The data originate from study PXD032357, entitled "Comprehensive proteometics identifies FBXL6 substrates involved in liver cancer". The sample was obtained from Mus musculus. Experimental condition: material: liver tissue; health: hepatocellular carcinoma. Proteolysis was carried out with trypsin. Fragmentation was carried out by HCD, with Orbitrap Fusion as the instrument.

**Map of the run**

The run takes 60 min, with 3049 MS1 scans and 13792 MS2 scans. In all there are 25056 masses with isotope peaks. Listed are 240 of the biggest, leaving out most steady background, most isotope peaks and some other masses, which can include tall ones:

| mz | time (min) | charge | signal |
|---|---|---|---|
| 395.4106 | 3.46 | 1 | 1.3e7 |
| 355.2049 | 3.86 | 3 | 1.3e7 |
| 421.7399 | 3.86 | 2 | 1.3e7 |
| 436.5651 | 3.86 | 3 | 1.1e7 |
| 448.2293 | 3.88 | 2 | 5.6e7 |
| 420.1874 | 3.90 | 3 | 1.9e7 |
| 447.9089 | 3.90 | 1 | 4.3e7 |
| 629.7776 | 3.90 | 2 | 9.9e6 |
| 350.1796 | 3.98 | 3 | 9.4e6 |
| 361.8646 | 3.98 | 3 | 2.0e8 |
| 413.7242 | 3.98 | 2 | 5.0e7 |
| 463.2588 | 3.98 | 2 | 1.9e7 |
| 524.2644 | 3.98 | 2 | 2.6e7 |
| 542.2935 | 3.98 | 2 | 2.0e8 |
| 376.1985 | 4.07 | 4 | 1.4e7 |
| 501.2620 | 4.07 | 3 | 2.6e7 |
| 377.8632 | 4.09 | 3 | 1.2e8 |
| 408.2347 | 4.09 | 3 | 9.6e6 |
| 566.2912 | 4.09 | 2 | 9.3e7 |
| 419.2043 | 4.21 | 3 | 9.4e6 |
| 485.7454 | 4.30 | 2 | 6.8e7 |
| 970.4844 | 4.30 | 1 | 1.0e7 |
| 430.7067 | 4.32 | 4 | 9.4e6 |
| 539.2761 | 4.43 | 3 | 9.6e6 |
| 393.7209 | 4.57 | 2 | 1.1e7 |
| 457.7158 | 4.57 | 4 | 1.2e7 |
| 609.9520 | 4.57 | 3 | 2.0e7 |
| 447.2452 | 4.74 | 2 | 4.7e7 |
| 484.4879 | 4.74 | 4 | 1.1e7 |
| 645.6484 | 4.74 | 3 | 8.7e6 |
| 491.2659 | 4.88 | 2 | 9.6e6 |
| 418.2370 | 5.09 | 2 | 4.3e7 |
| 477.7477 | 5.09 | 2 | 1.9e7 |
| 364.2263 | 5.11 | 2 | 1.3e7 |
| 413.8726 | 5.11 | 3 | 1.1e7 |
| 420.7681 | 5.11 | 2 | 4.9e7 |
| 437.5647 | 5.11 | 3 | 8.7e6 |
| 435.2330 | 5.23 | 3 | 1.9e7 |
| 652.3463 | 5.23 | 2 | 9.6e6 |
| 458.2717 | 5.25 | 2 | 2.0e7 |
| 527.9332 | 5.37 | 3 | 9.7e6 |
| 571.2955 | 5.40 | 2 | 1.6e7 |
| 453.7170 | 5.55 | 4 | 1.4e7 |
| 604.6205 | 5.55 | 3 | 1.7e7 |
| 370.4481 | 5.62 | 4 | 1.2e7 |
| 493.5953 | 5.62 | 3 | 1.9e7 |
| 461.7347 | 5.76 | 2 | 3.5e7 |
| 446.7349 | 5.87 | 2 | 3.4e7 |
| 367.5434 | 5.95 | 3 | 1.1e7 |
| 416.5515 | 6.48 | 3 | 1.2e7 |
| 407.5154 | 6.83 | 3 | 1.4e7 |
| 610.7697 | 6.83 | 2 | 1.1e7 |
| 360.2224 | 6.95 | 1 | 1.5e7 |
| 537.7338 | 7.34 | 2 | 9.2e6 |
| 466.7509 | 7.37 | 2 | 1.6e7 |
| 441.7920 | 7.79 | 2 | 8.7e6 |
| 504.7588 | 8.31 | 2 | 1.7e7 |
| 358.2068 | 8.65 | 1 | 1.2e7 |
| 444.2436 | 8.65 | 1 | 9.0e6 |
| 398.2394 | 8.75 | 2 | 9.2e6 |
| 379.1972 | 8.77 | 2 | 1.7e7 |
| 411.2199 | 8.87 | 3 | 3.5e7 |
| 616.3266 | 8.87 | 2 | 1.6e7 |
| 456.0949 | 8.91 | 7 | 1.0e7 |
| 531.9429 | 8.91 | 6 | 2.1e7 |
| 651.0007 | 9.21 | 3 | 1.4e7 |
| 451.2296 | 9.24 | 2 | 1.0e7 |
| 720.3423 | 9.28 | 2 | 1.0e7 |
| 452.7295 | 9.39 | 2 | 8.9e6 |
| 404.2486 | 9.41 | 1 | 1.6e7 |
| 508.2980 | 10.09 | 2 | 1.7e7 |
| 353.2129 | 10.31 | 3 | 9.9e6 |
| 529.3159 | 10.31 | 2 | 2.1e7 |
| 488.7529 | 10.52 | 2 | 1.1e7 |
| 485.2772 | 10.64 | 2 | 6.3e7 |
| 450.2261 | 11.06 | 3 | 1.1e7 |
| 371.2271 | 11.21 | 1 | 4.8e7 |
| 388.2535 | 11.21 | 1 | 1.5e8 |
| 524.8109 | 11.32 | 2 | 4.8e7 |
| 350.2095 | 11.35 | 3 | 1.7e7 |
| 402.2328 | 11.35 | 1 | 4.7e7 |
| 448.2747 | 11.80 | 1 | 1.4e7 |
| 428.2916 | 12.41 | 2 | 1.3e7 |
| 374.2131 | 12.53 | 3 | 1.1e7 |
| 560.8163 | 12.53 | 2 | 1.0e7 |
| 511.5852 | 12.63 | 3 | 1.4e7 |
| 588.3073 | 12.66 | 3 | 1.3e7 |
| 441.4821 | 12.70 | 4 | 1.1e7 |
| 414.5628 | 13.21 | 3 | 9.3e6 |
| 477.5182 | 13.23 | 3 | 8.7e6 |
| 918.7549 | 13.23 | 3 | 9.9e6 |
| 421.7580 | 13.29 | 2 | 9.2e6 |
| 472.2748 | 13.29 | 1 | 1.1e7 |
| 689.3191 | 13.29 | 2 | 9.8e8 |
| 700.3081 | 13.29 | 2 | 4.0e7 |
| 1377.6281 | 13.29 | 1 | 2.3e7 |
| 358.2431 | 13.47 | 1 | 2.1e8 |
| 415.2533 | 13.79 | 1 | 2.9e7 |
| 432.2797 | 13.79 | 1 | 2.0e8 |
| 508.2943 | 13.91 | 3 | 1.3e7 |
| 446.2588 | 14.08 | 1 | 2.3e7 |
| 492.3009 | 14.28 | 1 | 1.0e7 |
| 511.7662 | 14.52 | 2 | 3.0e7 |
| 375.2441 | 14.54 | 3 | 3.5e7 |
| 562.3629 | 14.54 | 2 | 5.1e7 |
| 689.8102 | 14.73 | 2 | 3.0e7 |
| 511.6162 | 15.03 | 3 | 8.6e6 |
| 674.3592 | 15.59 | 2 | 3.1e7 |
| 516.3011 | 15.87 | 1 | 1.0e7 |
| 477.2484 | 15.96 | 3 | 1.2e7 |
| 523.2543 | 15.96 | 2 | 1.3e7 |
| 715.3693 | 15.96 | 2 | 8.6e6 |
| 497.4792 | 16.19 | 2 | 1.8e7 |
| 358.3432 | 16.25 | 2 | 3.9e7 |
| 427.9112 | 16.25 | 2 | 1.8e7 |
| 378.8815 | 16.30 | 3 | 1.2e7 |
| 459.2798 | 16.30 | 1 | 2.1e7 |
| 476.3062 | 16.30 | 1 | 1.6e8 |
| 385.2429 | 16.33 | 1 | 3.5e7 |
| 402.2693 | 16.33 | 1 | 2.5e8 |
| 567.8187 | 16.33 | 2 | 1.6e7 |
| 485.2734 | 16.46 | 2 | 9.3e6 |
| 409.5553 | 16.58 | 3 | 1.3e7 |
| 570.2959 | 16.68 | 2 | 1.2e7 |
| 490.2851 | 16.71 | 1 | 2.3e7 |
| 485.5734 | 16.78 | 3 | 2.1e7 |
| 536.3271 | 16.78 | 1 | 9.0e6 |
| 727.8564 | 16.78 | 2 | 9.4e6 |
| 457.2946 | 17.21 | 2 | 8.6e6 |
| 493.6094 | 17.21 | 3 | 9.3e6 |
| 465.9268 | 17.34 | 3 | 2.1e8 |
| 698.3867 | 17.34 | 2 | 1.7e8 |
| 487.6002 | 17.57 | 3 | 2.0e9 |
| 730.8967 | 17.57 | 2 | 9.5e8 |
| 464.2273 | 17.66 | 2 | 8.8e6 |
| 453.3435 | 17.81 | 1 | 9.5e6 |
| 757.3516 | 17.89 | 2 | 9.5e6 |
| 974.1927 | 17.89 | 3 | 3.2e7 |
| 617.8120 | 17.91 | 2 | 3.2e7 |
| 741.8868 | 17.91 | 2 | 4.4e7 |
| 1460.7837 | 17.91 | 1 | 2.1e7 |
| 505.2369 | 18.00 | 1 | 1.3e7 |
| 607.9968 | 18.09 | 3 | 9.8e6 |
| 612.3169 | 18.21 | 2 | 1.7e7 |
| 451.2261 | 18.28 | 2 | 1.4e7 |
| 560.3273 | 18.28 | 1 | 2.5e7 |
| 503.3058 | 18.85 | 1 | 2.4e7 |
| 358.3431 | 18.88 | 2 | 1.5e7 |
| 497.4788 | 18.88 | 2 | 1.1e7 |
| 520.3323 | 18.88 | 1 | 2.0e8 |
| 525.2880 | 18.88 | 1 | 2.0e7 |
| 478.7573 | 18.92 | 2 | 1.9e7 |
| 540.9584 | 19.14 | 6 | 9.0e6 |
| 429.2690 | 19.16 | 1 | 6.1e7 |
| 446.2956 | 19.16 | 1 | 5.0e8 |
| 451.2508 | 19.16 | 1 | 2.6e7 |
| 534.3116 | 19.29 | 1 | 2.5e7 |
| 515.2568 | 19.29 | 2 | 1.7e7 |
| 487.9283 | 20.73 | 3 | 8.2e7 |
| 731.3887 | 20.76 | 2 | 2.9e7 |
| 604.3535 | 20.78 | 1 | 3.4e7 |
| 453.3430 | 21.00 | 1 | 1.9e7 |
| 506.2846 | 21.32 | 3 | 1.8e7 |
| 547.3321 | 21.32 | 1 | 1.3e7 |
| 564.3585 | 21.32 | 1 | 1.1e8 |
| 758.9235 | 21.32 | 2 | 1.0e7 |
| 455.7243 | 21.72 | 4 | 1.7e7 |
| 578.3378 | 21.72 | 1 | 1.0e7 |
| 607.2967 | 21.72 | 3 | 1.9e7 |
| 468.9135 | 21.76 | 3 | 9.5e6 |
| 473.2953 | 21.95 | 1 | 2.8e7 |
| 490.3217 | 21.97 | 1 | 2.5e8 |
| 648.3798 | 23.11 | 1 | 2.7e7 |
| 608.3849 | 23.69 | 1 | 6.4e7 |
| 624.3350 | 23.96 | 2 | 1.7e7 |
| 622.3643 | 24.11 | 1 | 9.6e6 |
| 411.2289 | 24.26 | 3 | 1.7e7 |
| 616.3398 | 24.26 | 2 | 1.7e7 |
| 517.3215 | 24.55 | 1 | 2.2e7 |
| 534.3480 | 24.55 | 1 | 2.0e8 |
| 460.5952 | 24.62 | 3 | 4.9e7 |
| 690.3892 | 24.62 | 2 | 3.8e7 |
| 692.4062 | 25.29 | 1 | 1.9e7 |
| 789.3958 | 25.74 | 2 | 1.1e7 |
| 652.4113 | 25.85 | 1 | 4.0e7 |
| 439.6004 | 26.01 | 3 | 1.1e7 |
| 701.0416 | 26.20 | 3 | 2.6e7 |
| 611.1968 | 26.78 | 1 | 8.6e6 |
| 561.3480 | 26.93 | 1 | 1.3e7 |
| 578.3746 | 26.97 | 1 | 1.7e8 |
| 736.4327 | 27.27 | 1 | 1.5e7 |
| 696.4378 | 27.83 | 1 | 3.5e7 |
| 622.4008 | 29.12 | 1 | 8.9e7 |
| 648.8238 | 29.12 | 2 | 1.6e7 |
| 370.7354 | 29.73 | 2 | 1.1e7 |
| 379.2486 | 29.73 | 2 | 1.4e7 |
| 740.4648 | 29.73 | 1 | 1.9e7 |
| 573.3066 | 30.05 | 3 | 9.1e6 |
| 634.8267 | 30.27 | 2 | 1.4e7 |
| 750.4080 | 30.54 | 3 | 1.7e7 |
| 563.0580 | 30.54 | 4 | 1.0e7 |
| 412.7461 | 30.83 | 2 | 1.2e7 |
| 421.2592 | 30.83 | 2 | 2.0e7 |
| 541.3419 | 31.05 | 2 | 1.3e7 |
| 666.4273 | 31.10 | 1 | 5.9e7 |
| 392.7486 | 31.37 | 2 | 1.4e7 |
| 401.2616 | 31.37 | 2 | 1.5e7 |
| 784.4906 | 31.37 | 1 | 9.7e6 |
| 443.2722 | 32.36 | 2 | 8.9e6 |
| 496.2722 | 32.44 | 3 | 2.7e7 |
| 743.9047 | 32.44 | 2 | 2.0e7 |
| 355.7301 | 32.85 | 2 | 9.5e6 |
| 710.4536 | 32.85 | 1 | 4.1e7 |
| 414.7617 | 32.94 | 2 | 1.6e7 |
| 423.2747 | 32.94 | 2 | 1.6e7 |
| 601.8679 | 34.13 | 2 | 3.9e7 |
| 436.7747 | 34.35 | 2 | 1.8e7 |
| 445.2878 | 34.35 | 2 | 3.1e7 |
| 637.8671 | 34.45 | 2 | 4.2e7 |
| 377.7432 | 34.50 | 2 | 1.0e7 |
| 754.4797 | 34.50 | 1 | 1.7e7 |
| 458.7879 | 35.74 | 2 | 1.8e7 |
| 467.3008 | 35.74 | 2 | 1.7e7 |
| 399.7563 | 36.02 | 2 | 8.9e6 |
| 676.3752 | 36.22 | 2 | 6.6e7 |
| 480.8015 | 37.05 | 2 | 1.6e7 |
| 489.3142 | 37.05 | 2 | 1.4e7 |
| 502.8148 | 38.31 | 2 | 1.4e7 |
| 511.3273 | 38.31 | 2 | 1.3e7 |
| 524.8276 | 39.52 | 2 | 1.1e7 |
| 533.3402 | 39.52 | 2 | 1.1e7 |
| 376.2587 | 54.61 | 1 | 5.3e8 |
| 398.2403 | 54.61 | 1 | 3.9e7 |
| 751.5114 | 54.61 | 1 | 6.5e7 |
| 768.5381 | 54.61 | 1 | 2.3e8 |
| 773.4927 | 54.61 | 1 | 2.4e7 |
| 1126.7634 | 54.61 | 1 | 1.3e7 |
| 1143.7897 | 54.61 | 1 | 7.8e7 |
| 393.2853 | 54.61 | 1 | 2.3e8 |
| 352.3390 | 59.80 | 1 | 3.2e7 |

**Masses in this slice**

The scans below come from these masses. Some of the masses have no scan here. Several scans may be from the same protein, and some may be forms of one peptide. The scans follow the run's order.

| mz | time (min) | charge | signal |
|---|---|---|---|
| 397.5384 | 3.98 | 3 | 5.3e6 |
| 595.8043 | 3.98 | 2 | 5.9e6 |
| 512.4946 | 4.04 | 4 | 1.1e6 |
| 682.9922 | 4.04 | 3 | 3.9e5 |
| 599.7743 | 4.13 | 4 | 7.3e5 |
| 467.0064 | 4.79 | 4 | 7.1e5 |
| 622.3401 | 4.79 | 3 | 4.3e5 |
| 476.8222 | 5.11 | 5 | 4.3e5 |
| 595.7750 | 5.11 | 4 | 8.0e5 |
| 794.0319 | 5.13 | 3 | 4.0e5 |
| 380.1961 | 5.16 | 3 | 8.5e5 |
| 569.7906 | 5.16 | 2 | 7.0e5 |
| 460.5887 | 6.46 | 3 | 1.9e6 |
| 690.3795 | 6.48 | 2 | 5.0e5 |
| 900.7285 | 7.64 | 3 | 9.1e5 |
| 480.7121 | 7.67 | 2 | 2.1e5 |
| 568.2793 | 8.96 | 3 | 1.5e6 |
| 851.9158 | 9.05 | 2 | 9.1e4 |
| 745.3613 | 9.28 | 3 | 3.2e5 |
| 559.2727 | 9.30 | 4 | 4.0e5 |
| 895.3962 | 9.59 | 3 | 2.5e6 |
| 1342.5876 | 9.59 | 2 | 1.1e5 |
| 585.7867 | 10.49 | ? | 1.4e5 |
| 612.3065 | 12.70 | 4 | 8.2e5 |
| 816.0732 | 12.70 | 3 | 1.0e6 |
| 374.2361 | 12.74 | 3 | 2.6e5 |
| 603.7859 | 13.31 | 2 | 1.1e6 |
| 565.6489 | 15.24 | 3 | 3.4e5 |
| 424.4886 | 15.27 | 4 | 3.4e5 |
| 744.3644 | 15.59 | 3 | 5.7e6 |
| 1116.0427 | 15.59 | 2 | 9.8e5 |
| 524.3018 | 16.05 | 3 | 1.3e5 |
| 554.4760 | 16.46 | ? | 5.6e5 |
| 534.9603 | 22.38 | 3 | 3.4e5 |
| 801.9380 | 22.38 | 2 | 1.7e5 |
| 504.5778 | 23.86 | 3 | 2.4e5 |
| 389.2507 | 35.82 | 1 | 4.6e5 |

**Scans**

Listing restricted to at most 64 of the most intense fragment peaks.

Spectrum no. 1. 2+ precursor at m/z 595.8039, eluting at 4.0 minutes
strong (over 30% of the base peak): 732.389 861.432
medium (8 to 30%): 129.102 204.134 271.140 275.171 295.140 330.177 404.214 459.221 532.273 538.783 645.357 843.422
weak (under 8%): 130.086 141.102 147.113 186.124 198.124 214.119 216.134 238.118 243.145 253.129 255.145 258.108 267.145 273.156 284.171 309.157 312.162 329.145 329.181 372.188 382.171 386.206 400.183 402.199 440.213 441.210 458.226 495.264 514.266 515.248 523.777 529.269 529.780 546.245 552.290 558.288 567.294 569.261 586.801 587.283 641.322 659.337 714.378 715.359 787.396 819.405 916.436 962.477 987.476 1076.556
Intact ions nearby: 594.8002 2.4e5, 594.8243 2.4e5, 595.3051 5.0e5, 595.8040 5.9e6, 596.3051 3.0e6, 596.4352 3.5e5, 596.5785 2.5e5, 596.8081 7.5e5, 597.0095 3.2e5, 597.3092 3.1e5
Sequence: SK[+114.0429]ESLQEAGK 0.99
Assigned peaks: 129.102 [y1-18], 130.086 [y1-17], 147.113 [y1], 186.124 [y2-18], 204.134 [y2], 258.108 [QE internal], 275.171 [y3], 329.145 [QEA internal], 329.181 [SLQ internal], 330.177 [b2], 372.188 [K[+114.0429]E internal], 386.206 [y4-18], 404.214 [y4], 441.210 [b3-18], 458.226 [ESLQ internal], 459.221 [b3], 514.266 [y5-18], 515.248 [y5-17], 532.273 [y5], 552.290 [y9^2], 586.801 [p-18^2], 641.322 [b5-18], 645.357 [y6], 659.337 [b5], 714.378 [y7-18], 715.359 [y7-17], 732.389 [y7], 787.396 [b6], 843.422 [y8-18], 861.432 [y8], 916.436 [b7], 987.476 [b8]

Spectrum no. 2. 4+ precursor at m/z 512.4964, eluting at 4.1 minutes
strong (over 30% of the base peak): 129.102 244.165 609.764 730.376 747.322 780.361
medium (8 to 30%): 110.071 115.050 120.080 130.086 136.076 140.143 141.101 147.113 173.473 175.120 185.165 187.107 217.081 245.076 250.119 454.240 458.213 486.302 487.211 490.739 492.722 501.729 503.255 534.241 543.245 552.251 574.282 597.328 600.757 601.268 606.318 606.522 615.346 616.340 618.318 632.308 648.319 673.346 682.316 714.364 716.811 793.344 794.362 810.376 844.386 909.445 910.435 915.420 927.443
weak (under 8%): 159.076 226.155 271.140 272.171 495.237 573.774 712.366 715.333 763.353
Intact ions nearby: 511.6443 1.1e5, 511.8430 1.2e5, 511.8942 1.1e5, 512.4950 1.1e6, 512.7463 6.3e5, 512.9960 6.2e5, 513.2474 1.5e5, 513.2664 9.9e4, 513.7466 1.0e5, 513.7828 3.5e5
Sequence: REGKEDEASTDVDEK[+114.0429]PK 0.99
Assigned peaks: 129.102 [y1-18], 130.086 [y1-17], 147.113 [y1], 159.076 [AS internal], 217.081 [TD internal], 226.155 [y2-18], 244.165 [y2], 245.076 [ED internal], 454.240 [b4-17], 458.213 [b8^2], 486.302 [y3], 487.211 [DEK[+114.0429] internal], 492.722 [b9-18^2], 501.729 [b9^2], 543.245 [b10-18^2], 552.251 [b10^2], 597.328 [y4-18], 600.757 [b11-18^2], 609.764 [b11^2], 615.346 [y4], 712.366 [y5-18], 715.333 [b6], 716.811 [b13^2], 730.376 [y5], 844.386 [b7], 915.420 [b8], 927.443 [y7-17]

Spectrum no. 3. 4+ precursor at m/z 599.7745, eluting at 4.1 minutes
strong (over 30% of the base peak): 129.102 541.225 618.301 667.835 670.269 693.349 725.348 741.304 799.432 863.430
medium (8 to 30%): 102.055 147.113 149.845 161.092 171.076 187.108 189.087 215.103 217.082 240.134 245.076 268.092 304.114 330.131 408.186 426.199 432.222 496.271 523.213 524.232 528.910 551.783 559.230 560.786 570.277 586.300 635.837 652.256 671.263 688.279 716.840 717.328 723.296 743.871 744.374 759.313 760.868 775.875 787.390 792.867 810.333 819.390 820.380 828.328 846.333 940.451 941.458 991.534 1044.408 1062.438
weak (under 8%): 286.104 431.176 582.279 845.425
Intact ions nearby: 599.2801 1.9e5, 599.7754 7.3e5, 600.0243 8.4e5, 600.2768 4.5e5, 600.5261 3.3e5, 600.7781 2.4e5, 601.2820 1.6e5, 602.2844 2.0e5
Sequence: EGKEDEASTDVDEKPK[+114.0429]ETM[+15.9949]K 0.98
Assigned peaks: 102.055 [a1], 129.102 [y1-18], 147.113 [y1], 161.092 [ST-28 internal], 171.076 [ST-18 internal], 187.108 [DV-28 internal], 189.087 [ST internal], 215.103 [DV internal], 217.082 [TD internal], 245.076 [ED internal], 286.104 [STD-18 internal], 304.114 [STD internal], 330.131 [DVD internal], 426.199 [b4-18], 431.176 [TDVD internal], 432.222 [y6^2], 496.271 [y7^2], 524.232 [y4], 541.225 [b5-18], 551.783 [y8-18^2], 559.230 [b5], 560.786 [y8^2], 570.277 [y14^3], 586.300 [y9-64^2], 618.301 [y9^2], 635.837 [y10-64^2], 667.835 [y10^2], 670.269 [b6-18], 671.263 [b6-17], 688.279 [b6], 693.349 [y11-64^2], 716.840 [y11-17^2], 717.328 [PK[+114.0429]ETM[+15.9949] internal], 725.348 [y11^2], 741.304 [b7-18], 743.871 [y12-64^2], 744.374 [y12-64^2 iso1], 759.313 [b7], 775.875 [y12^2], 787.390 [y13-64^2], 799.432 [y6-64], 819.390 [y13^2], 828.328 [b8-18], 845.425 [y6-18], 846.333 [b8], 863.430 [y6], 991.534 [y7], 1044.408 [b10-18], 1062.438 [b10]

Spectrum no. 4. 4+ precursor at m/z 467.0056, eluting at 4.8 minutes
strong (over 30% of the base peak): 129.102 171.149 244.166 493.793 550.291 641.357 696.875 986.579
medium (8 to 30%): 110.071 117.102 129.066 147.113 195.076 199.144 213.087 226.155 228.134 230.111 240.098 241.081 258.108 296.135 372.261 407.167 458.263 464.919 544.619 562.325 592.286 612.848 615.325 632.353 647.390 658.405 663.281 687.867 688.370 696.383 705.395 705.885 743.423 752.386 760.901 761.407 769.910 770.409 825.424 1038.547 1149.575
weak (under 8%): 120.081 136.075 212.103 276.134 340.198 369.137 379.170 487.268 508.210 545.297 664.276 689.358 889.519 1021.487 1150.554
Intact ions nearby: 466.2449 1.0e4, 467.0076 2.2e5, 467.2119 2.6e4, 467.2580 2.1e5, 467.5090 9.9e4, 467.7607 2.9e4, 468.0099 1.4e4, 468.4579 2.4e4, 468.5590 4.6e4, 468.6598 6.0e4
Sequence: VVQEQGTHPK[+114.0429]FQKPK 0.99
Assigned peaks: 110.071 [imm. H], 120.081 [imm. F], 129.102 [y1-18], 147.113 [y1], 171.149 [a2], 199.144 [b2], 226.155 [y2-18], 228.134 [VQ internal], 230.111 [QE-28 internal], 240.098 [QE-18 internal], 244.166 [y2], 258.108 [QE internal], 276.134 [FQ internal], 296.135 [GTH internal], 340.198 [PK[+114.0429] internal], 372.261 [y3], 487.268 [PK[+114.0429]F internal], 493.793 [y7^2], 562.325 [y8^2], 612.848 [y9^2], 615.325 [PK[+114.0429]FQ internal], 632.353 [y10-18^2], 641.357 [y10^2], 647.390 [y5], 696.383 [y11-18^2], 696.875 [y11-17^2], 705.395 [y11^2], 743.423 [PK[+114.0429]FQK internal], 760.901 [y12-18^2], 761.407 [y12-18^2 iso1], 769.910 [y12^2], 770.409 [y12^2 iso1], 825.424 [y13-17^2], 889.519 [y6], 986.579 [y7]

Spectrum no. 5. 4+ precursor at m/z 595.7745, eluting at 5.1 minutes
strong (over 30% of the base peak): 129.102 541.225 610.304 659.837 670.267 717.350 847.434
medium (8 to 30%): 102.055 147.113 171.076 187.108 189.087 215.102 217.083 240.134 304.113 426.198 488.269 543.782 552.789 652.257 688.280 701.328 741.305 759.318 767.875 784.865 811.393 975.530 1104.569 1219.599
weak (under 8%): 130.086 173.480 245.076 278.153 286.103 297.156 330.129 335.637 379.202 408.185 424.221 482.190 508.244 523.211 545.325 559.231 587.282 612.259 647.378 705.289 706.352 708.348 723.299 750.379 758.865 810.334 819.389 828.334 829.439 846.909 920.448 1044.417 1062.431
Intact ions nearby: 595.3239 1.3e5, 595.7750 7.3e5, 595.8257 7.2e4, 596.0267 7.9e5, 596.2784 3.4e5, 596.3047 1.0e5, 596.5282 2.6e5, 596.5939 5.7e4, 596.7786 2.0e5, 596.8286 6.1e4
Compared with scan 3, this peptide measures about 16.00 Da lighter. Shared peaks include scan 3's b5, b6, b7, b10 and y1. Moved by the same mass, divided by the ion's charge: scan 3's y4 to 508.244, y6 to 847.434, y6^2 to 424.221, y7 to 975.530, y7^2 to 488.269.
Sequence: EGKEDEASTDVDEKPK[+114.0429]ETMK 0.99
Assigned peaks: 102.055 [a1], 129.102 [y1-18], 130.086 [y1-17], 147.113 [y1], 171.076 [ST-18 internal], 187.108 [DV-28 internal], 189.087 [ST internal], 215.102 [DV internal], 217.083 [TD internal], 245.076 [ED internal], 278.153 [y2], 286.103 [STD-18 internal], 297.156 [b3-18], 304.113 [STD internal], 330.129 [DVD internal], 335.637 [b6-18^2], 379.202 [y3], 424.221 [y6^2], 426.198 [b4-18], 488.269 [y7^2], 508.244 [y4], 541.225 [b5-18], 543.782 [y8-18^2], 552.789 [y8^2], 559.231 [b5], 610.304 [y9^2], 659.837 [y10^2], 670.267 [b6-18], 688.280 [b6], 701.328 [PK[+114.0429]ETM internal], 708.348 [y11-18^2], 717.350 [y11^2], 741.305 [b7-18], 750.379 [y5], 758.865 [y12-18^2], 759.318 [b7], 767.875 [y12^2], 811.393 [y13^2], 828.334 [b8-18], 846.909 [y14^2], 847.434 [y6], 975.530 [y7], 1044.417 [b10-18], 1062.431 [b10], 1104.569 [y8], 1219.599 [y9]

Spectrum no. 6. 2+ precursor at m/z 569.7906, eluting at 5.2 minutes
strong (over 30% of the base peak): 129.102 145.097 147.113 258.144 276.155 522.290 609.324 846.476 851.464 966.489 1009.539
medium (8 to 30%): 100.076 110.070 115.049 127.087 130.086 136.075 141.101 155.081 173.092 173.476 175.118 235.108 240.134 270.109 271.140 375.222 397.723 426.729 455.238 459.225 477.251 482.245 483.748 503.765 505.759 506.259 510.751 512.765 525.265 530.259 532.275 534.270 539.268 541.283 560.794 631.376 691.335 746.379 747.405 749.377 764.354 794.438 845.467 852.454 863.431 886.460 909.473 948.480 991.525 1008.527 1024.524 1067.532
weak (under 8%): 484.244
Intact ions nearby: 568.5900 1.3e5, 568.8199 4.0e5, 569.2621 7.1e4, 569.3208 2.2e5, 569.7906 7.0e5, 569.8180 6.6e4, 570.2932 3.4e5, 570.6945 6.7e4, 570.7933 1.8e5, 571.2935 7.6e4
Sequence: ATDK[+114.0429]SFVEK 0.99
Assigned peaks: 129.102 [y1-18], 130.086 [y1-17], 145.097 [a2], 147.113 [y1], 155.081 [b2-18], 173.092 [b2], 235.108 [SF internal], 258.144 [y2-18], 270.109 [b3-18], 276.155 [y2], 375.222 [y3], 483.748 [y7^2], 522.290 [y4], 525.265 [y8-18^2], 530.259 [b4], 534.270 [y8^2], 560.794 [p-18^2], 609.324 [y5], 764.354 [b6], 851.464 [y6], 863.431 [b7], 948.480 [y7-18], 966.489 [y7], 1067.532 [y8]

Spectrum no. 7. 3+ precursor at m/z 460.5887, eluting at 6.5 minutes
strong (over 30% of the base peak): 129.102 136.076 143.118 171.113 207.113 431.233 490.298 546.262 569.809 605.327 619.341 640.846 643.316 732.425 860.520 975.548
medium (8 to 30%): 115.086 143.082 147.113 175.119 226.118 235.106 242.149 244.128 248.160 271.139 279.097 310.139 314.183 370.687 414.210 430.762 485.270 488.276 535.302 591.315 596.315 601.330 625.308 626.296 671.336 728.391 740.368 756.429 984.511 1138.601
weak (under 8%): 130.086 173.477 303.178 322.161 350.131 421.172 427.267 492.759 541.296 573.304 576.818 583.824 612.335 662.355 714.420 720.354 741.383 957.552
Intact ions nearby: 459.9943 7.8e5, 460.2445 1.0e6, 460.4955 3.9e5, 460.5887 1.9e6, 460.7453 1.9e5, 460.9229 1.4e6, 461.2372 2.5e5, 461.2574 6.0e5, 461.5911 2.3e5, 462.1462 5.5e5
Sequence: VAAYDKLEK[+114.0429]TK 0.99
Assigned peaks: 115.086 [AA-28 internal], 129.102 [y1-18], 130.086 [y1-17], 136.076 [imm. Y], 143.082 [AA internal], 143.118 [a2], 147.113 [y1], 171.113 [b2], 207.113 [AY-28 internal], 235.106 [AY internal], 242.149 [b3], 244.128 [DK internal], 248.160 [y2], 279.097 [YD internal], 421.172 [AAYD internal], 430.762 [y6^2], 485.270 [LEK[+114.0429] internal], 488.276 [y7^2], 490.298 [y3], 569.809 [y8^2], 596.315 [y9-18^2], 601.330 [y4-18], 605.327 [y9^2], 619.341 [y4], 640.846 [y10^2], 714.420 [y5-18], 732.425 [y5], 860.520 [y6], 975.548 [y7], 1138.601 [y8]

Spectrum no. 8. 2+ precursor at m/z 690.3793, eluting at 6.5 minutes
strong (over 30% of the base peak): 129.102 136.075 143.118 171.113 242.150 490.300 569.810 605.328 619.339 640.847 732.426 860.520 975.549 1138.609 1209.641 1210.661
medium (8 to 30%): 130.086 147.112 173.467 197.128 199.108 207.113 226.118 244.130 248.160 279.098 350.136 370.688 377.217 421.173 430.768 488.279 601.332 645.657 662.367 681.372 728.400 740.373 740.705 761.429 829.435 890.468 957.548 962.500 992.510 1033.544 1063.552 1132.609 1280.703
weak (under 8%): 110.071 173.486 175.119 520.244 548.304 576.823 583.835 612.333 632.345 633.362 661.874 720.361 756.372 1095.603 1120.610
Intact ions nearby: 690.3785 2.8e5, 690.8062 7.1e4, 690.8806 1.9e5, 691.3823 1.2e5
Same neutral mass as scan 7, at another charge and at about the same time. Shared peaks include scan 7's y6, y6^2, y7, y7^2, y8, y8^2, y9^2 and y10^2.
Sequence: VAAYDKLEK[+114.0429]TK 0.99
Assigned peaks: 129.102 [y1-18], 130.086 [y1-17], 136.075 [imm. Y], 143.118 [a2], 147.112 [y1], 171.113 [b2], 242.150 [b3], 244.130 [DK internal], 248.160 [y2], 279.098 [YD internal], 350.136 [AYD internal], 421.173 [AAYD internal], 430.768 [y6^2], 488.279 [y7^2], 490.300 [y3], 520.244 [b5], 569.810 [y8^2], 601.332 [y4-18], 605.328 [y9^2], 619.339 [y4], 632.345 [y10-17^2], 640.847 [y10^2], 681.372 [p-18^2], 732.426 [y5], 761.429 [b7], 860.520 [y6], 890.468 [b8], 957.548 [y7-18], 975.549 [y7], 1120.610 [y8-18], 1132.609 [b9], 1138.609 [y8], 1209.641 [y9], 1280.703 [y10]

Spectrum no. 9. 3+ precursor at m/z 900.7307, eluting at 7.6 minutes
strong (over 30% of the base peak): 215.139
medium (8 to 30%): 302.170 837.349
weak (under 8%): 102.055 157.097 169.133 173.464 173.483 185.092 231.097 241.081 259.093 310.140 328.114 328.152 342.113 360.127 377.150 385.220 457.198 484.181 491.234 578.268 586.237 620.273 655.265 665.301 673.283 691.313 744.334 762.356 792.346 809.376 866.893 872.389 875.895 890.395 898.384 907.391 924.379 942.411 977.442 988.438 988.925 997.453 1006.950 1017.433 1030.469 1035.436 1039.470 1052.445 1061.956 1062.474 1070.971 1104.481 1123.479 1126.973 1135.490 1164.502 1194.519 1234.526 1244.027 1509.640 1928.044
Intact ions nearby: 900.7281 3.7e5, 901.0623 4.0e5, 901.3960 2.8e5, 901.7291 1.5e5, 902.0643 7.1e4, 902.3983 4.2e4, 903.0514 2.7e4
Sequence: ETM[+15.9949]K[+114.0429]AAQSPQQHSSGDPTEEESPV 0.90
Assigned peaks: 102.055 [a1], 157.097 [SP-28 internal], 185.092 [SP internal], 215.139 [y2], 231.097 [b2], 241.081 [EE-18 internal], 259.093 [EE internal], 302.170 [y3], 310.140 [PTE-18 internal], 328.152 [PTE internal], 360.127 [b3-18], 385.220 [K[+114.0429]AA internal], 457.198 [PTEE internal], 491.234 [TM[+15.9949]K[+114.0429] internal], 578.268 [PQQHS internal], 586.237 [PTEEE internal], 620.273 [b4], 665.301 [PQQHSS internal], 691.313 [b5], 744.334 [b6-18], 762.356 [b6], 872.389 [b7-18], 890.395 [b7], 898.384 [b16-18^2], 907.391 [b16^2], 977.442 [b8], 997.453 [b18-18^2], 1061.956 [b19-18^2], 1070.971 [b19^2], 1126.973 [b20-17^2], 1135.490 [b20^2], 1234.526 [b22-18^2]

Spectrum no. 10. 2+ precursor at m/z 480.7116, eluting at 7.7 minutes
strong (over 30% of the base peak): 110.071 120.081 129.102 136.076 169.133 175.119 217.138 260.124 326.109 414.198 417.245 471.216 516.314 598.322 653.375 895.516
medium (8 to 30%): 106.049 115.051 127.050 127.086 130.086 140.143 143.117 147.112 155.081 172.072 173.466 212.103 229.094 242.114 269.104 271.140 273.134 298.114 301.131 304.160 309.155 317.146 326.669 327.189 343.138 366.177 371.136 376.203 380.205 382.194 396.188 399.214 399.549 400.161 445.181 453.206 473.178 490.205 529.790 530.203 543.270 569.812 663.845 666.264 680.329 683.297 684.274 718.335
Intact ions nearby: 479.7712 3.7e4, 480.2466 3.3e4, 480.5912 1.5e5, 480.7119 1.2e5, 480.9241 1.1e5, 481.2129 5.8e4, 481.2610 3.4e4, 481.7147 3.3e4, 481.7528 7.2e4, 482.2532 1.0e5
Sequence: GGGGNFGPGPGS 0.99
Assigned peaks: 106.049 [y1], 115.051 [b2], 120.081 [imm. F], 172.072 [b3], 212.103 [GPG internal], 229.094 [b4], 242.114 [y3-18], 260.124 [y3], 309.155 [GPGP internal], 317.146 [y4], 326.109 [b5-17], 343.138 [b5], 396.188 [y5-18], 414.198 [y5], 453.206 [y6-18], 471.216 [y6], 473.178 [b6-17], 490.205 [b6], 530.203 [b7-17], 683.297 [b9-18], 684.274 [b9-17]

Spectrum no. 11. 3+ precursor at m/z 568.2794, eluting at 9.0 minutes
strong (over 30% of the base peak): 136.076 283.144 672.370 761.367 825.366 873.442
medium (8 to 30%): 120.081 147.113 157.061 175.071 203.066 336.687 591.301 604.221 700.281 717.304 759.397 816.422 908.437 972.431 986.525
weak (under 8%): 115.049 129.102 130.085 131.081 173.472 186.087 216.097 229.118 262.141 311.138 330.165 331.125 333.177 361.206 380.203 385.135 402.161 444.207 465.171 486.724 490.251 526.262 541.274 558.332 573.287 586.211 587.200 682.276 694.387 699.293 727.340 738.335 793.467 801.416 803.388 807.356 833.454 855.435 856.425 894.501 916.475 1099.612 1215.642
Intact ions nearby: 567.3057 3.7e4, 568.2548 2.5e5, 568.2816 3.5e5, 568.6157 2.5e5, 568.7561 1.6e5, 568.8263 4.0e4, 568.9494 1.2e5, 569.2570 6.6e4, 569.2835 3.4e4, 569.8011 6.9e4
Sequence: SDANTDLIGGSPK[+114.0429]GEK 0.99
Assigned peaks: 115.049 [GG internal], 129.102 [y1-18], 130.085 [y1-17], 147.113 [y1], 175.071 [a2], 186.087 [AN internal], 203.066 [b2], 216.097 [NT internal], 229.118 [DL internal], 330.165 [TDL internal], 331.125 [NTD internal], 333.177 [y3], 336.687 [y5^2], 380.203 [y6^2], 402.161 [DANT internal], 444.207 [NTDL internal], 526.262 [PK[+114.0429]GE internal], 586.211 [b6-18], 587.200 [b6-17], 604.221 [b6], 672.370 [y5], 699.293 [b7-18], 700.281 [b7-17], 717.304 [b7], 759.397 [y6], 816.422 [y7], 855.435 [y8-18], 873.442 [y8], 986.525 [y9], 1099.612 [y10]

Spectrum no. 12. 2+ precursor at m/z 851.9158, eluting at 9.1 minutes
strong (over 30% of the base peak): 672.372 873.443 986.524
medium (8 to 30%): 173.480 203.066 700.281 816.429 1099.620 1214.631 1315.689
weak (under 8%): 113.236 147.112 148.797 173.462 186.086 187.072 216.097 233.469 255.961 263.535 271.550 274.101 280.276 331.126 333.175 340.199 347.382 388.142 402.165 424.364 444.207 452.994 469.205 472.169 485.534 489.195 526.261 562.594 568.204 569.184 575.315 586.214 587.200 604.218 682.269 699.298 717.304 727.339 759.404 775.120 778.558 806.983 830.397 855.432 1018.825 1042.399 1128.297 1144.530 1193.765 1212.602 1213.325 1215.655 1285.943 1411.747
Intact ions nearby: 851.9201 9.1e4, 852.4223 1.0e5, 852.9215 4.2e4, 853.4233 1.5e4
The same neutral mass as scan 11, in a different charge state and at about the same time. Shared peaks include scan 11's y1, y3, y5, y6, y7, y8, y9 and y10.
Sequence: SDANTDLIGGSPK[+114.0429]GEK 0.99
Assigned peaks: 147.112 [y1], 186.086 [AN internal], 187.072 [DA internal], 203.066 [b2], 216.097 [NT internal], 274.101 [b3], 331.126 [NTD internal], 333.175 [y3], 340.199 [PK[+114.0429] internal], 388.142 [b4], 402.165 [DANT internal], 444.207 [NTDL internal], 472.169 [b5-17], 489.195 [b5], 526.261 [PK[+114.0429]GE internal], 575.315 [y4], 586.214 [b6-18], 587.200 [b6-17], 604.218 [b6], 672.372 [y5], 699.298 [b7-18], 700.281 [b7-17], 717.304 [b7], 759.404 [y6], 816.429 [y7], 830.397 [b8], 855.432 [y8-18], 873.443 [y8], 986.524 [y9], 1099.620 [y10], 1214.631 [y11], 1315.689 [y12]

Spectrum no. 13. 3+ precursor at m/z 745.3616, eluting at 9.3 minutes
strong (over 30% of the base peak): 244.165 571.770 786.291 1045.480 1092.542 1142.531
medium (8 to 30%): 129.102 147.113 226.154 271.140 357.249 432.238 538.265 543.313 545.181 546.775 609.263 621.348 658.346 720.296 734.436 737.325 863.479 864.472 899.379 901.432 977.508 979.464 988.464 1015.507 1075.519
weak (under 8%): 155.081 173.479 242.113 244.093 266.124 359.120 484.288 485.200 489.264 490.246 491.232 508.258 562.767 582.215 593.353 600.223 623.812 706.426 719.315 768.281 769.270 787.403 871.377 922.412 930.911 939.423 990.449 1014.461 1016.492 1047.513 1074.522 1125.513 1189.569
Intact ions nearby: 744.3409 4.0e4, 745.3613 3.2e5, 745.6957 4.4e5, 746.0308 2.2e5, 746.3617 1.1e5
Sequence: IK[+114.0429]QHLENDPGSNEDADIPK 0.99
Assigned peaks: 129.102 [y1-18], 147.113 [y1], 155.081 [PG internal], 226.154 [y2-18], 242.113 [PGS internal], 244.093 [EN internal], 244.165 [y2], 266.124 [QH internal], 357.249 [y3], 359.120 [END internal], 432.238 [b6^2], 484.288 [b3], 485.200 [PGSNE internal], 489.264 [b7^2], 538.265 [b8-17^2], 543.313 [y5], 546.775 [b8^2], 562.767 [y11-18^2], 571.770 [y11^2], 593.353 [a4], 600.223 [PGSNED internal], 621.348 [b4], 623.812 [b10^2], 658.346 [y6], 734.436 [b5], 863.479 [b6], 901.432 [y8], 930.911 [b16-17^2], 939.423 [b16^2], 977.508 [b7], 988.464 [y9], 1045.480 [y10], 1074.522 [b8-18], 1075.519 [b8-17], 1092.542 [b8], 1125.513 [y11-17], 1142.531 [y11]

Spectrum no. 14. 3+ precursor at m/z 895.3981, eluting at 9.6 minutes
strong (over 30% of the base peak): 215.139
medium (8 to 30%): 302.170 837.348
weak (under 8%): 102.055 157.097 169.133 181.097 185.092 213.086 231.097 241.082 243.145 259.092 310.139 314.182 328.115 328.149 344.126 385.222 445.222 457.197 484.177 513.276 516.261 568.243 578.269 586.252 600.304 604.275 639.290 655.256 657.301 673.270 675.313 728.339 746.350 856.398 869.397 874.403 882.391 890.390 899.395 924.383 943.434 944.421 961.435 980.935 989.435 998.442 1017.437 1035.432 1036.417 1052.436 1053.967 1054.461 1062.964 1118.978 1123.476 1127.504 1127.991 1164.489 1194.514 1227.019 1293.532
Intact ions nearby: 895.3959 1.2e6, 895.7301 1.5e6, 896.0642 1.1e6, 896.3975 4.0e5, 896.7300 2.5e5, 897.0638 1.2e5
Against scan 9, the neutral mass is about 16.00 Da lighter. Shared peaks include that scan's b2, y2 and y3. Moved by the same mass: scan 9's b4 to 604.275, b5 to 675.313, b6 to 746.350, b7 to 874.403, b8 to 961.435.
Sequence: ETMK[+114.0429]AAQSPQQHSSGDPTEEESPV 0.99
Assigned peaks: 102.055 [a1], 157.097 [SP-28 internal], 185.092 [SP internal], 213.086 [b2-18], 215.139 [y2], 231.097 [b2], 241.082 [EE-18 internal], 259.092 [EE internal], 302.170 [y3], 310.139 [PTE-18 internal], 314.182 [K[+114.0429]A internal], 328.149 [PTE internal], 344.126 [b3-18], 385.222 [K[+114.0429]AA internal], 445.222 [MK[+114.0429]A internal], 513.276 [K[+114.0429]AAQ internal], 516.261 [MK[+114.0429]AA internal], 578.269 [PQQHS internal], 604.275 [b4], 657.301 [b5-18], 673.270 [PTEEES internal], 675.313 [b5], 728.339 [b6-18], 746.350 [b6], 856.398 [b7-18], 874.403 [b7], 890.390 [b16-18^2], 899.395 [b16^2], 943.434 [b8-18], 944.421 [b8-17], 961.435 [b8], 989.435 [b18-18^2], 998.442 [b18^2], 1053.967 [b19-18^2], 1054.461 [b19-17^2], 1062.964 [b19^2], 1118.978 [b20-17^2], 1227.019 [b22-17^2]

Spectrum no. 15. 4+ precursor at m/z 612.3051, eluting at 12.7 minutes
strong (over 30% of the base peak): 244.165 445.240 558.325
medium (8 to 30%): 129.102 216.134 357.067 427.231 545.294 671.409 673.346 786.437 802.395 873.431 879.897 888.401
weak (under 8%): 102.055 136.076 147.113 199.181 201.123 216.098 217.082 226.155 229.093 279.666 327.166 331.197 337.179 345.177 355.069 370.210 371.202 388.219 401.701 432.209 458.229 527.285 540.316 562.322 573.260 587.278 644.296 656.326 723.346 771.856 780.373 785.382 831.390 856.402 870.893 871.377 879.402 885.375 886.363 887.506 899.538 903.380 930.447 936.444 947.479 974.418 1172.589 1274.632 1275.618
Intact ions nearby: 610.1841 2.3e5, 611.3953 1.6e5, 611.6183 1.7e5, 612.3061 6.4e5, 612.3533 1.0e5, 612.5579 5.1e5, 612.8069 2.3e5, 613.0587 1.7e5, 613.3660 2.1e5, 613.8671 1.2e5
Sequence: SKESLQEAGK[+114.0429]SDANTDLIGGSPK 0.99
Assigned peaks: 102.055 [imm. E], 129.102 [y1-18], 147.113 [y1], 201.123 [SL internal], 216.098 [NT internal], 216.134 [b2], 217.082 [ES internal], 226.155 [y2-18], 244.165 [y2], 279.666 [y6^2], 327.166 [b3-18], 331.197 [y3], 337.179 [b6^2], 345.177 [b3], 370.210 [y4-18], 371.202 [AGK[+114.0429] internal], 388.219 [y4], 401.701 [b7^2], 427.231 [y5-18], 432.209 [b4], 445.240 [y5], 527.285 [b5-18], 540.316 [y6-18], 545.294 [b5], 558.325 [y6], 656.326 [b6-17], 671.409 [y7], 673.346 [b6], 723.346 [b13^2], 771.856 [b14-17^2], 780.373 [b14^2], 786.437 [y8], 802.395 [b7], 856.402 [b8-17], 873.431 [b8], 879.402 [b16-18^2], 879.897 [b16-17^2], 888.401 [b16^2], 930.447 [b9], 1172.589 [b10], 1274.632 [y13]

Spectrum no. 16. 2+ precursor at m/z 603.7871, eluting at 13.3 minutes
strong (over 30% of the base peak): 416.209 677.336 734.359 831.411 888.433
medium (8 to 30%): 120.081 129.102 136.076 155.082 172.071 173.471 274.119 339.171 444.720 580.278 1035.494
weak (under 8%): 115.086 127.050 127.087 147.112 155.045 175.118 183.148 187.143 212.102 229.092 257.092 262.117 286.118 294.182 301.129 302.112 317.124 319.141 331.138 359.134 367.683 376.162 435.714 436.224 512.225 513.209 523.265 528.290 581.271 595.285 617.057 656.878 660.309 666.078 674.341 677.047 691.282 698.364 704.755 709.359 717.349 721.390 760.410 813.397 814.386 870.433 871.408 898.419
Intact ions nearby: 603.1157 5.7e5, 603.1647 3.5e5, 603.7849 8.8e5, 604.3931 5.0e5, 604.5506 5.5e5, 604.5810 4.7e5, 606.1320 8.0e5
Sequence: GNFGPGPGSNFR 0.99
Assigned peaks: 120.081 [imm. F], 127.087 [GP-28 internal], 155.045 [b2-17], 155.082 [GP internal], 172.071 [b2], 175.118 [y1], 212.102 [GPG internal], 262.117 [NF internal], 301.129 [b3-18], 302.112 [b3-17], 319.141 [b3], 339.171 [y6^2], 359.134 [b4-17], 367.683 [y7^2], 376.162 [b4], 416.209 [y8^2], 435.714 [y9-18^2], 444.720 [y9^2], 512.225 [b6-18], 513.209 [b6-17], 523.265 [y4], 580.278 [y5], 660.309 [y6-17], 677.336 [y6], 734.359 [y7], 813.397 [y8-18], 814.386 [y8-17], 831.411 [y8], 871.408 [y9-17], 888.433 [y9], 1035.494 [y10]

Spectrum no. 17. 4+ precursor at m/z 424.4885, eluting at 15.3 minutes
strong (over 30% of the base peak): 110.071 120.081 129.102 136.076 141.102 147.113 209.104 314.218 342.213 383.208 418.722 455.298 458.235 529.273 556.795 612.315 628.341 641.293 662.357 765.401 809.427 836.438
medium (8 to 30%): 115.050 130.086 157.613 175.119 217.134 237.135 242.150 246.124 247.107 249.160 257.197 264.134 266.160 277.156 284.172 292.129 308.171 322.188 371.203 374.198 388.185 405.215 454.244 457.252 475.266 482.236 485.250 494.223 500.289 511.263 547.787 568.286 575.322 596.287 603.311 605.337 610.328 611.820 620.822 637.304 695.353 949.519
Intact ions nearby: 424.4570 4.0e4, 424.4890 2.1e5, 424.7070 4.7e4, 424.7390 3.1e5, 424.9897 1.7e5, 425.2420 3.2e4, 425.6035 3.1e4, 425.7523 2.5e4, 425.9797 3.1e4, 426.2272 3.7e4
Sequence: K[+114.0429]VIQYLAHVASSHK 0.99
Assigned peaks: 110.071 [imm. H], 129.102 [y1-18], 130.086 [y1-17], 136.076 [imm. Y], 147.113 [y1], 209.104 [AH internal], 237.135 [HV internal], 242.150 [IQ internal], 249.160 [YL-28 internal], 264.134 [QY-28 internal], 266.160 [y2-18], 277.156 [YL internal], 284.172 [y2], 292.129 [QY internal], 308.171 [AHV internal], 314.218 [a2], 322.188 [LAH internal], 342.213 [b2], 371.203 [y3], 374.198 [y7-18^2], 383.208 [y7^2], 405.215 [IQY internal], 418.722 [y8^2], 455.298 [b3], 458.235 [y4], 475.266 [y9^2], 485.250 [YLAH internal], 511.263 [y5-18], 529.273 [y5], 547.787 [y10-18^2], 556.795 [y10^2], 575.322 [b9-17^2], 610.328 [y6-18], 611.820 [y11-18^2], 612.315 [y11-17^2], 620.822 [y11^2], 628.341 [y6], 765.401 [y7], 836.438 [y8], 949.519 [y9]

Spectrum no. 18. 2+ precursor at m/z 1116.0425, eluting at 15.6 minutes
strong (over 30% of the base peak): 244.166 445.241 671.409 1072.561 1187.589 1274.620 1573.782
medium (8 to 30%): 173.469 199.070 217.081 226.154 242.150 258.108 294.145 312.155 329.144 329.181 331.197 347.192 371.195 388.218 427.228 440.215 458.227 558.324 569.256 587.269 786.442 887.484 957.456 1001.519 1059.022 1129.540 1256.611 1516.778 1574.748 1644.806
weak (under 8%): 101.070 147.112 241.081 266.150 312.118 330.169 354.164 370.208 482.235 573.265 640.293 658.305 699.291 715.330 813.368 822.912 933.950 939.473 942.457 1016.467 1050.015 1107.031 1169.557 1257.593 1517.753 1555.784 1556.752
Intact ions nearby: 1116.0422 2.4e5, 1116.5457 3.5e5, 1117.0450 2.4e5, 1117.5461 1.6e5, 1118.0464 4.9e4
Against scan 15, this peptide measures about 215.12 Da lighter. Shared peaks include that scan's y2, y3, y4, y5, y6, y7, y8 and y13. Shifted by that mass: that scan's b4 to 217.081 (b2 here), b5 to 330.169 (b3 here), b6 to 458.227 (b4 here), b7 to 587.269 (b5 here), b8 to 658.305 (b6 here).
Sequence: ESLQEAGK[+114.0429]SDANTDLIGGSPK 0.99
Assigned peaks: 101.070 [imm. Q], 147.112 [y1], 199.070 [b2-18], 217.081 [b2], 226.154 [y2-18], 242.150 [LQ internal], 244.166 [y2], 258.108 [QE internal], 312.155 [b3-18], 329.144 [QEA internal], 329.181 [SLQ internal], 330.169 [b3], 331.197 [y3], 370.208 [y4-18], 371.195 [y4-17], 388.218 [y4], 427.228 [y5-18], 440.215 [b4-18], 445.241 [y5], 458.227 [b4], 558.324 [y6], 569.256 [b5-18], 587.269 [b5], 640.293 [b6-18], 658.305 [b6], 671.409 [y7], 715.330 [b7], 786.442 [y8], 822.912 [y16^2], 887.484 [y9], 942.457 [y18-18^2], 957.456 [b8], 1001.519 [y10], 1072.561 [y11], 1107.031 [p-18^2], 1187.589 [y12], 1256.611 [y13-18], 1257.593 [y13-17], 1274.620 [y13], 1516.778 [y14], 1555.784 [y15-18], 1556.752 [y15-17], 1573.782 [y15], 1644.806 [y16]

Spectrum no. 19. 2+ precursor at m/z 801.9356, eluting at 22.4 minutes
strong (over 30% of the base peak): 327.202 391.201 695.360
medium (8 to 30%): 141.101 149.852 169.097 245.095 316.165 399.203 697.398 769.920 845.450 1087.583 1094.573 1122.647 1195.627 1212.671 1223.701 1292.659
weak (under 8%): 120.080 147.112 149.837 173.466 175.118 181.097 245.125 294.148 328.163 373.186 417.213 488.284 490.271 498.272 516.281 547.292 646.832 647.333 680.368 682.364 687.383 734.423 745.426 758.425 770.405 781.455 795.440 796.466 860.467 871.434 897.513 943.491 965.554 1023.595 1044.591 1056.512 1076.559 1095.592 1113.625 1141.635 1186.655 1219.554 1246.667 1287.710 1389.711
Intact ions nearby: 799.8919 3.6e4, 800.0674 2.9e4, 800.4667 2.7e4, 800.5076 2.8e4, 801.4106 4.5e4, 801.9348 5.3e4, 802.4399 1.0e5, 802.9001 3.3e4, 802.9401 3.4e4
Sequence: APFTVK[+114.0429]NALGVPM[+15.9949]K 0.99
Assigned peaks: 120.080 [imm. F], 141.101 [a2], 147.112 [y1], 169.097 [b2], 245.095 [PM[+15.9949] internal], 294.148 [y2], 316.165 [b3], 327.202 [y3-64], 391.201 [y3], 399.203 [b4-18], 417.213 [b4], 488.284 [a5], 490.271 [y4], 498.272 [b5-18], 516.281 [b5], 547.292 [y5], 687.383 [PFTVK[+114.0429] internal], 758.425 [b6], 781.455 [y8-64], 845.450 [y8], 943.491 [b8], 1023.595 [y9-64], 1087.583 [y9], 1095.592 [b10-18], 1186.655 [y10], 1195.627 [b11-17], 1212.671 [b11], 1287.710 [y11]

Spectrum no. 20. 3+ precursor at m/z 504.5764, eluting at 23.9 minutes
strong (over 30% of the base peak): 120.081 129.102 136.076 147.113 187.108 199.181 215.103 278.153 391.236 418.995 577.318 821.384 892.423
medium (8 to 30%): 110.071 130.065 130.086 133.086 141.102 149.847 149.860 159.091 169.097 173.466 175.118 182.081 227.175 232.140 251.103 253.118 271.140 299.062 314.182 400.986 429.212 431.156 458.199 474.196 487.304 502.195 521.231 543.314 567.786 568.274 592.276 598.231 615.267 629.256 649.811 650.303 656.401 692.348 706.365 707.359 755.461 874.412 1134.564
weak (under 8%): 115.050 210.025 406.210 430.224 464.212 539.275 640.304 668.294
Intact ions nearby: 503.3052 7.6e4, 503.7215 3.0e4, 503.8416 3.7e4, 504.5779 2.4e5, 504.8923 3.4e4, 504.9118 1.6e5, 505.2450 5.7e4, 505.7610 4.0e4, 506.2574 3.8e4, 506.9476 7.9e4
Sequence: VDYK[+114.0429]ADEWLMK 0.99
Assigned peaks: 129.102 [y1-18], 130.086 [y1-17], 136.076 [imm. Y], 147.113 [y1], 159.091 [imm. W], 187.108 [a2], 215.103 [b2], 278.153 [y2], 314.182 [K[+114.0429]A internal], 391.236 [y3], 406.210 [YK[+114.0429] internal], 429.212 [K[+114.0429]AD internal], 431.156 [DEW internal], 502.195 [ADEW internal], 567.786 [y8^2], 577.318 [y4], 592.276 [DYK[+114.0429]A internal], 640.304 [y9-18^2], 706.365 [y5], 821.384 [y6], 874.412 [y7-18], 892.423 [y7], 1134.564 [y8]

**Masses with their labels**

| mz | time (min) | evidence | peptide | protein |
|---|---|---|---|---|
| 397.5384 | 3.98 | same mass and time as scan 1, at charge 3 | SK[+114.0429]ESLQEAGK | Slc16a1 |
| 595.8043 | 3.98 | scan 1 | SK[+114.0429]ESLQEAGK | Slc16a1 |
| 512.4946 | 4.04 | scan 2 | REGKEDEASTDVDEK[+114.0429]PK | Slc16a1 |
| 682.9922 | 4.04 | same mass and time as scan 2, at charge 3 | REGKEDEASTDVDEK[+114.0429]PK | Slc16a1 |
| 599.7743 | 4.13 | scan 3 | EGKEDEASTDVDEKPK[+114.0429]ETM[+15.9949]K | Slc16a1 |
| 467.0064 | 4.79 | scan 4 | VVQEQGTHPK[+114.0429]FQKPK | Myh9 |
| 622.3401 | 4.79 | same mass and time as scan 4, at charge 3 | VVQEQGTHPK[+114.0429]FQKPK | Myh9 |
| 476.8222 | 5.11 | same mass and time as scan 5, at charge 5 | EGKEDEASTDVDEKPK[+114.0429]ETMK | Slc16a1 |
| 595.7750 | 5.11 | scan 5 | EGKEDEASTDVDEKPK[+114.0429]ETMK | Slc16a1 |
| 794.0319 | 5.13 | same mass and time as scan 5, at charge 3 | EGKEDEASTDVDEKPK[+114.0429]ETMK | Slc16a1 |
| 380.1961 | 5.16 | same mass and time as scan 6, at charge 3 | ATDK[+114.0429]SFVEK | Myh9 (or a close relative) |
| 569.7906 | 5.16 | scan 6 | ATDK[+114.0429]SFVEK | Myh9 (or a close relative) |
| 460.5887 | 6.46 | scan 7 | VAAYDKLEK[+114.0429]TK | Myh9 |
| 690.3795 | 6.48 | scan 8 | VAAYDKLEK[+114.0429]TK | Myh9 |
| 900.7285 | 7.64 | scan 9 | ETM[+15.9949]K[+114.0429]AAQSPQQHSSGDPTEEESPV | Slc16a1 |
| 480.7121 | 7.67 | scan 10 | GGGGNFGPGPGS | Hnrnpa2b1 |
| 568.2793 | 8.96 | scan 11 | SDANTDLIGGSPK[+114.0429]GEK | Slc16a1 |
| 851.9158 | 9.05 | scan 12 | SDANTDLIGGSPK[+114.0429]GEK | Slc16a1 |
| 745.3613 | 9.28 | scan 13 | IK[+114.0429]QHLENDPGSNEDADIPK | Txnl1 |
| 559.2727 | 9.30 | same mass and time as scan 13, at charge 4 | IK[+114.0429]QHLENDPGSNEDADIPK | Txnl1 |
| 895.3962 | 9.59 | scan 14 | ETMK[+114.0429]AAQSPQQHSSGDPTEEESPV | Slc16a1 |
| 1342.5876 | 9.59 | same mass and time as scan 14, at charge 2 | ETMK[+114.0429]AAQSPQQHSSGDPTEEESPV | Slc16a1 |
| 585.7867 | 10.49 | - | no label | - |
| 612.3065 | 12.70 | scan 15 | SKESLQEAGK[+114.0429]SDANTDLIGGSPK | Slc16a1 |
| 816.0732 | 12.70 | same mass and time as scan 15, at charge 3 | SKESLQEAGK[+114.0429]SDANTDLIGGSPK | Slc16a1 |
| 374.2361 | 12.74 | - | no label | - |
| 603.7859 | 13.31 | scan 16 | GNFGPGPGSNFR | Hnrnpa2b1 |
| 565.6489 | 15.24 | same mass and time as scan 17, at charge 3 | K[+114.0429]VIQYLAHVASSHK | Myh9 (or a close relative) |
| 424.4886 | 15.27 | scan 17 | K[+114.0429]VIQYLAHVASSHK | Myh9 (or a close relative) |
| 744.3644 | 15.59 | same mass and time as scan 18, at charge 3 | ESLQEAGK[+114.0429]SDANTDLIGGSPK | Slc16a1 |
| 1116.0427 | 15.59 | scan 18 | ESLQEAGK[+114.0429]SDANTDLIGGSPK | Slc16a1 |
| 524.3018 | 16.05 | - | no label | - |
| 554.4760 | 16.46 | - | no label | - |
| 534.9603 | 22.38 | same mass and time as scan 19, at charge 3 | APFTVK[+114.0429]NALGVPM[+15.9949]K | Vps13c |
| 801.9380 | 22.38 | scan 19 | APFTVK[+114.0429]NALGVPM[+15.9949]K | Vps13c |
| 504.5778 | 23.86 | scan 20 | VDYK[+114.0429]ADEWLMK | Myh9 (or a close relative) |
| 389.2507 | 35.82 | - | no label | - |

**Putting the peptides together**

- Scans 1, 2, 3, 5, 9, 11, 12, 14, 15 and 18: 7 peptides of Monocarboxylate transporter 1 (Slc16a1, P53986). These scans cover residues 210-235 and 453-493 of its 493 residues.
- Scans 4, 6, 7, 8, 17 and 20: 5 peptides of Myosin-9 (Myh9, Q8VDD5). These scans cover residues 186-199, 537-560, 577-587 and 1405-1415 of its 1960 residues. 3 of the peptides could also come from a close relative.
- Scans 10 and 16: 2 peptides of Heterogeneous nuclear ribonucleoproteins A2/B1 (Hnrnpa2b1, O88569). These scans cover residues 214-228 of its 353 residues.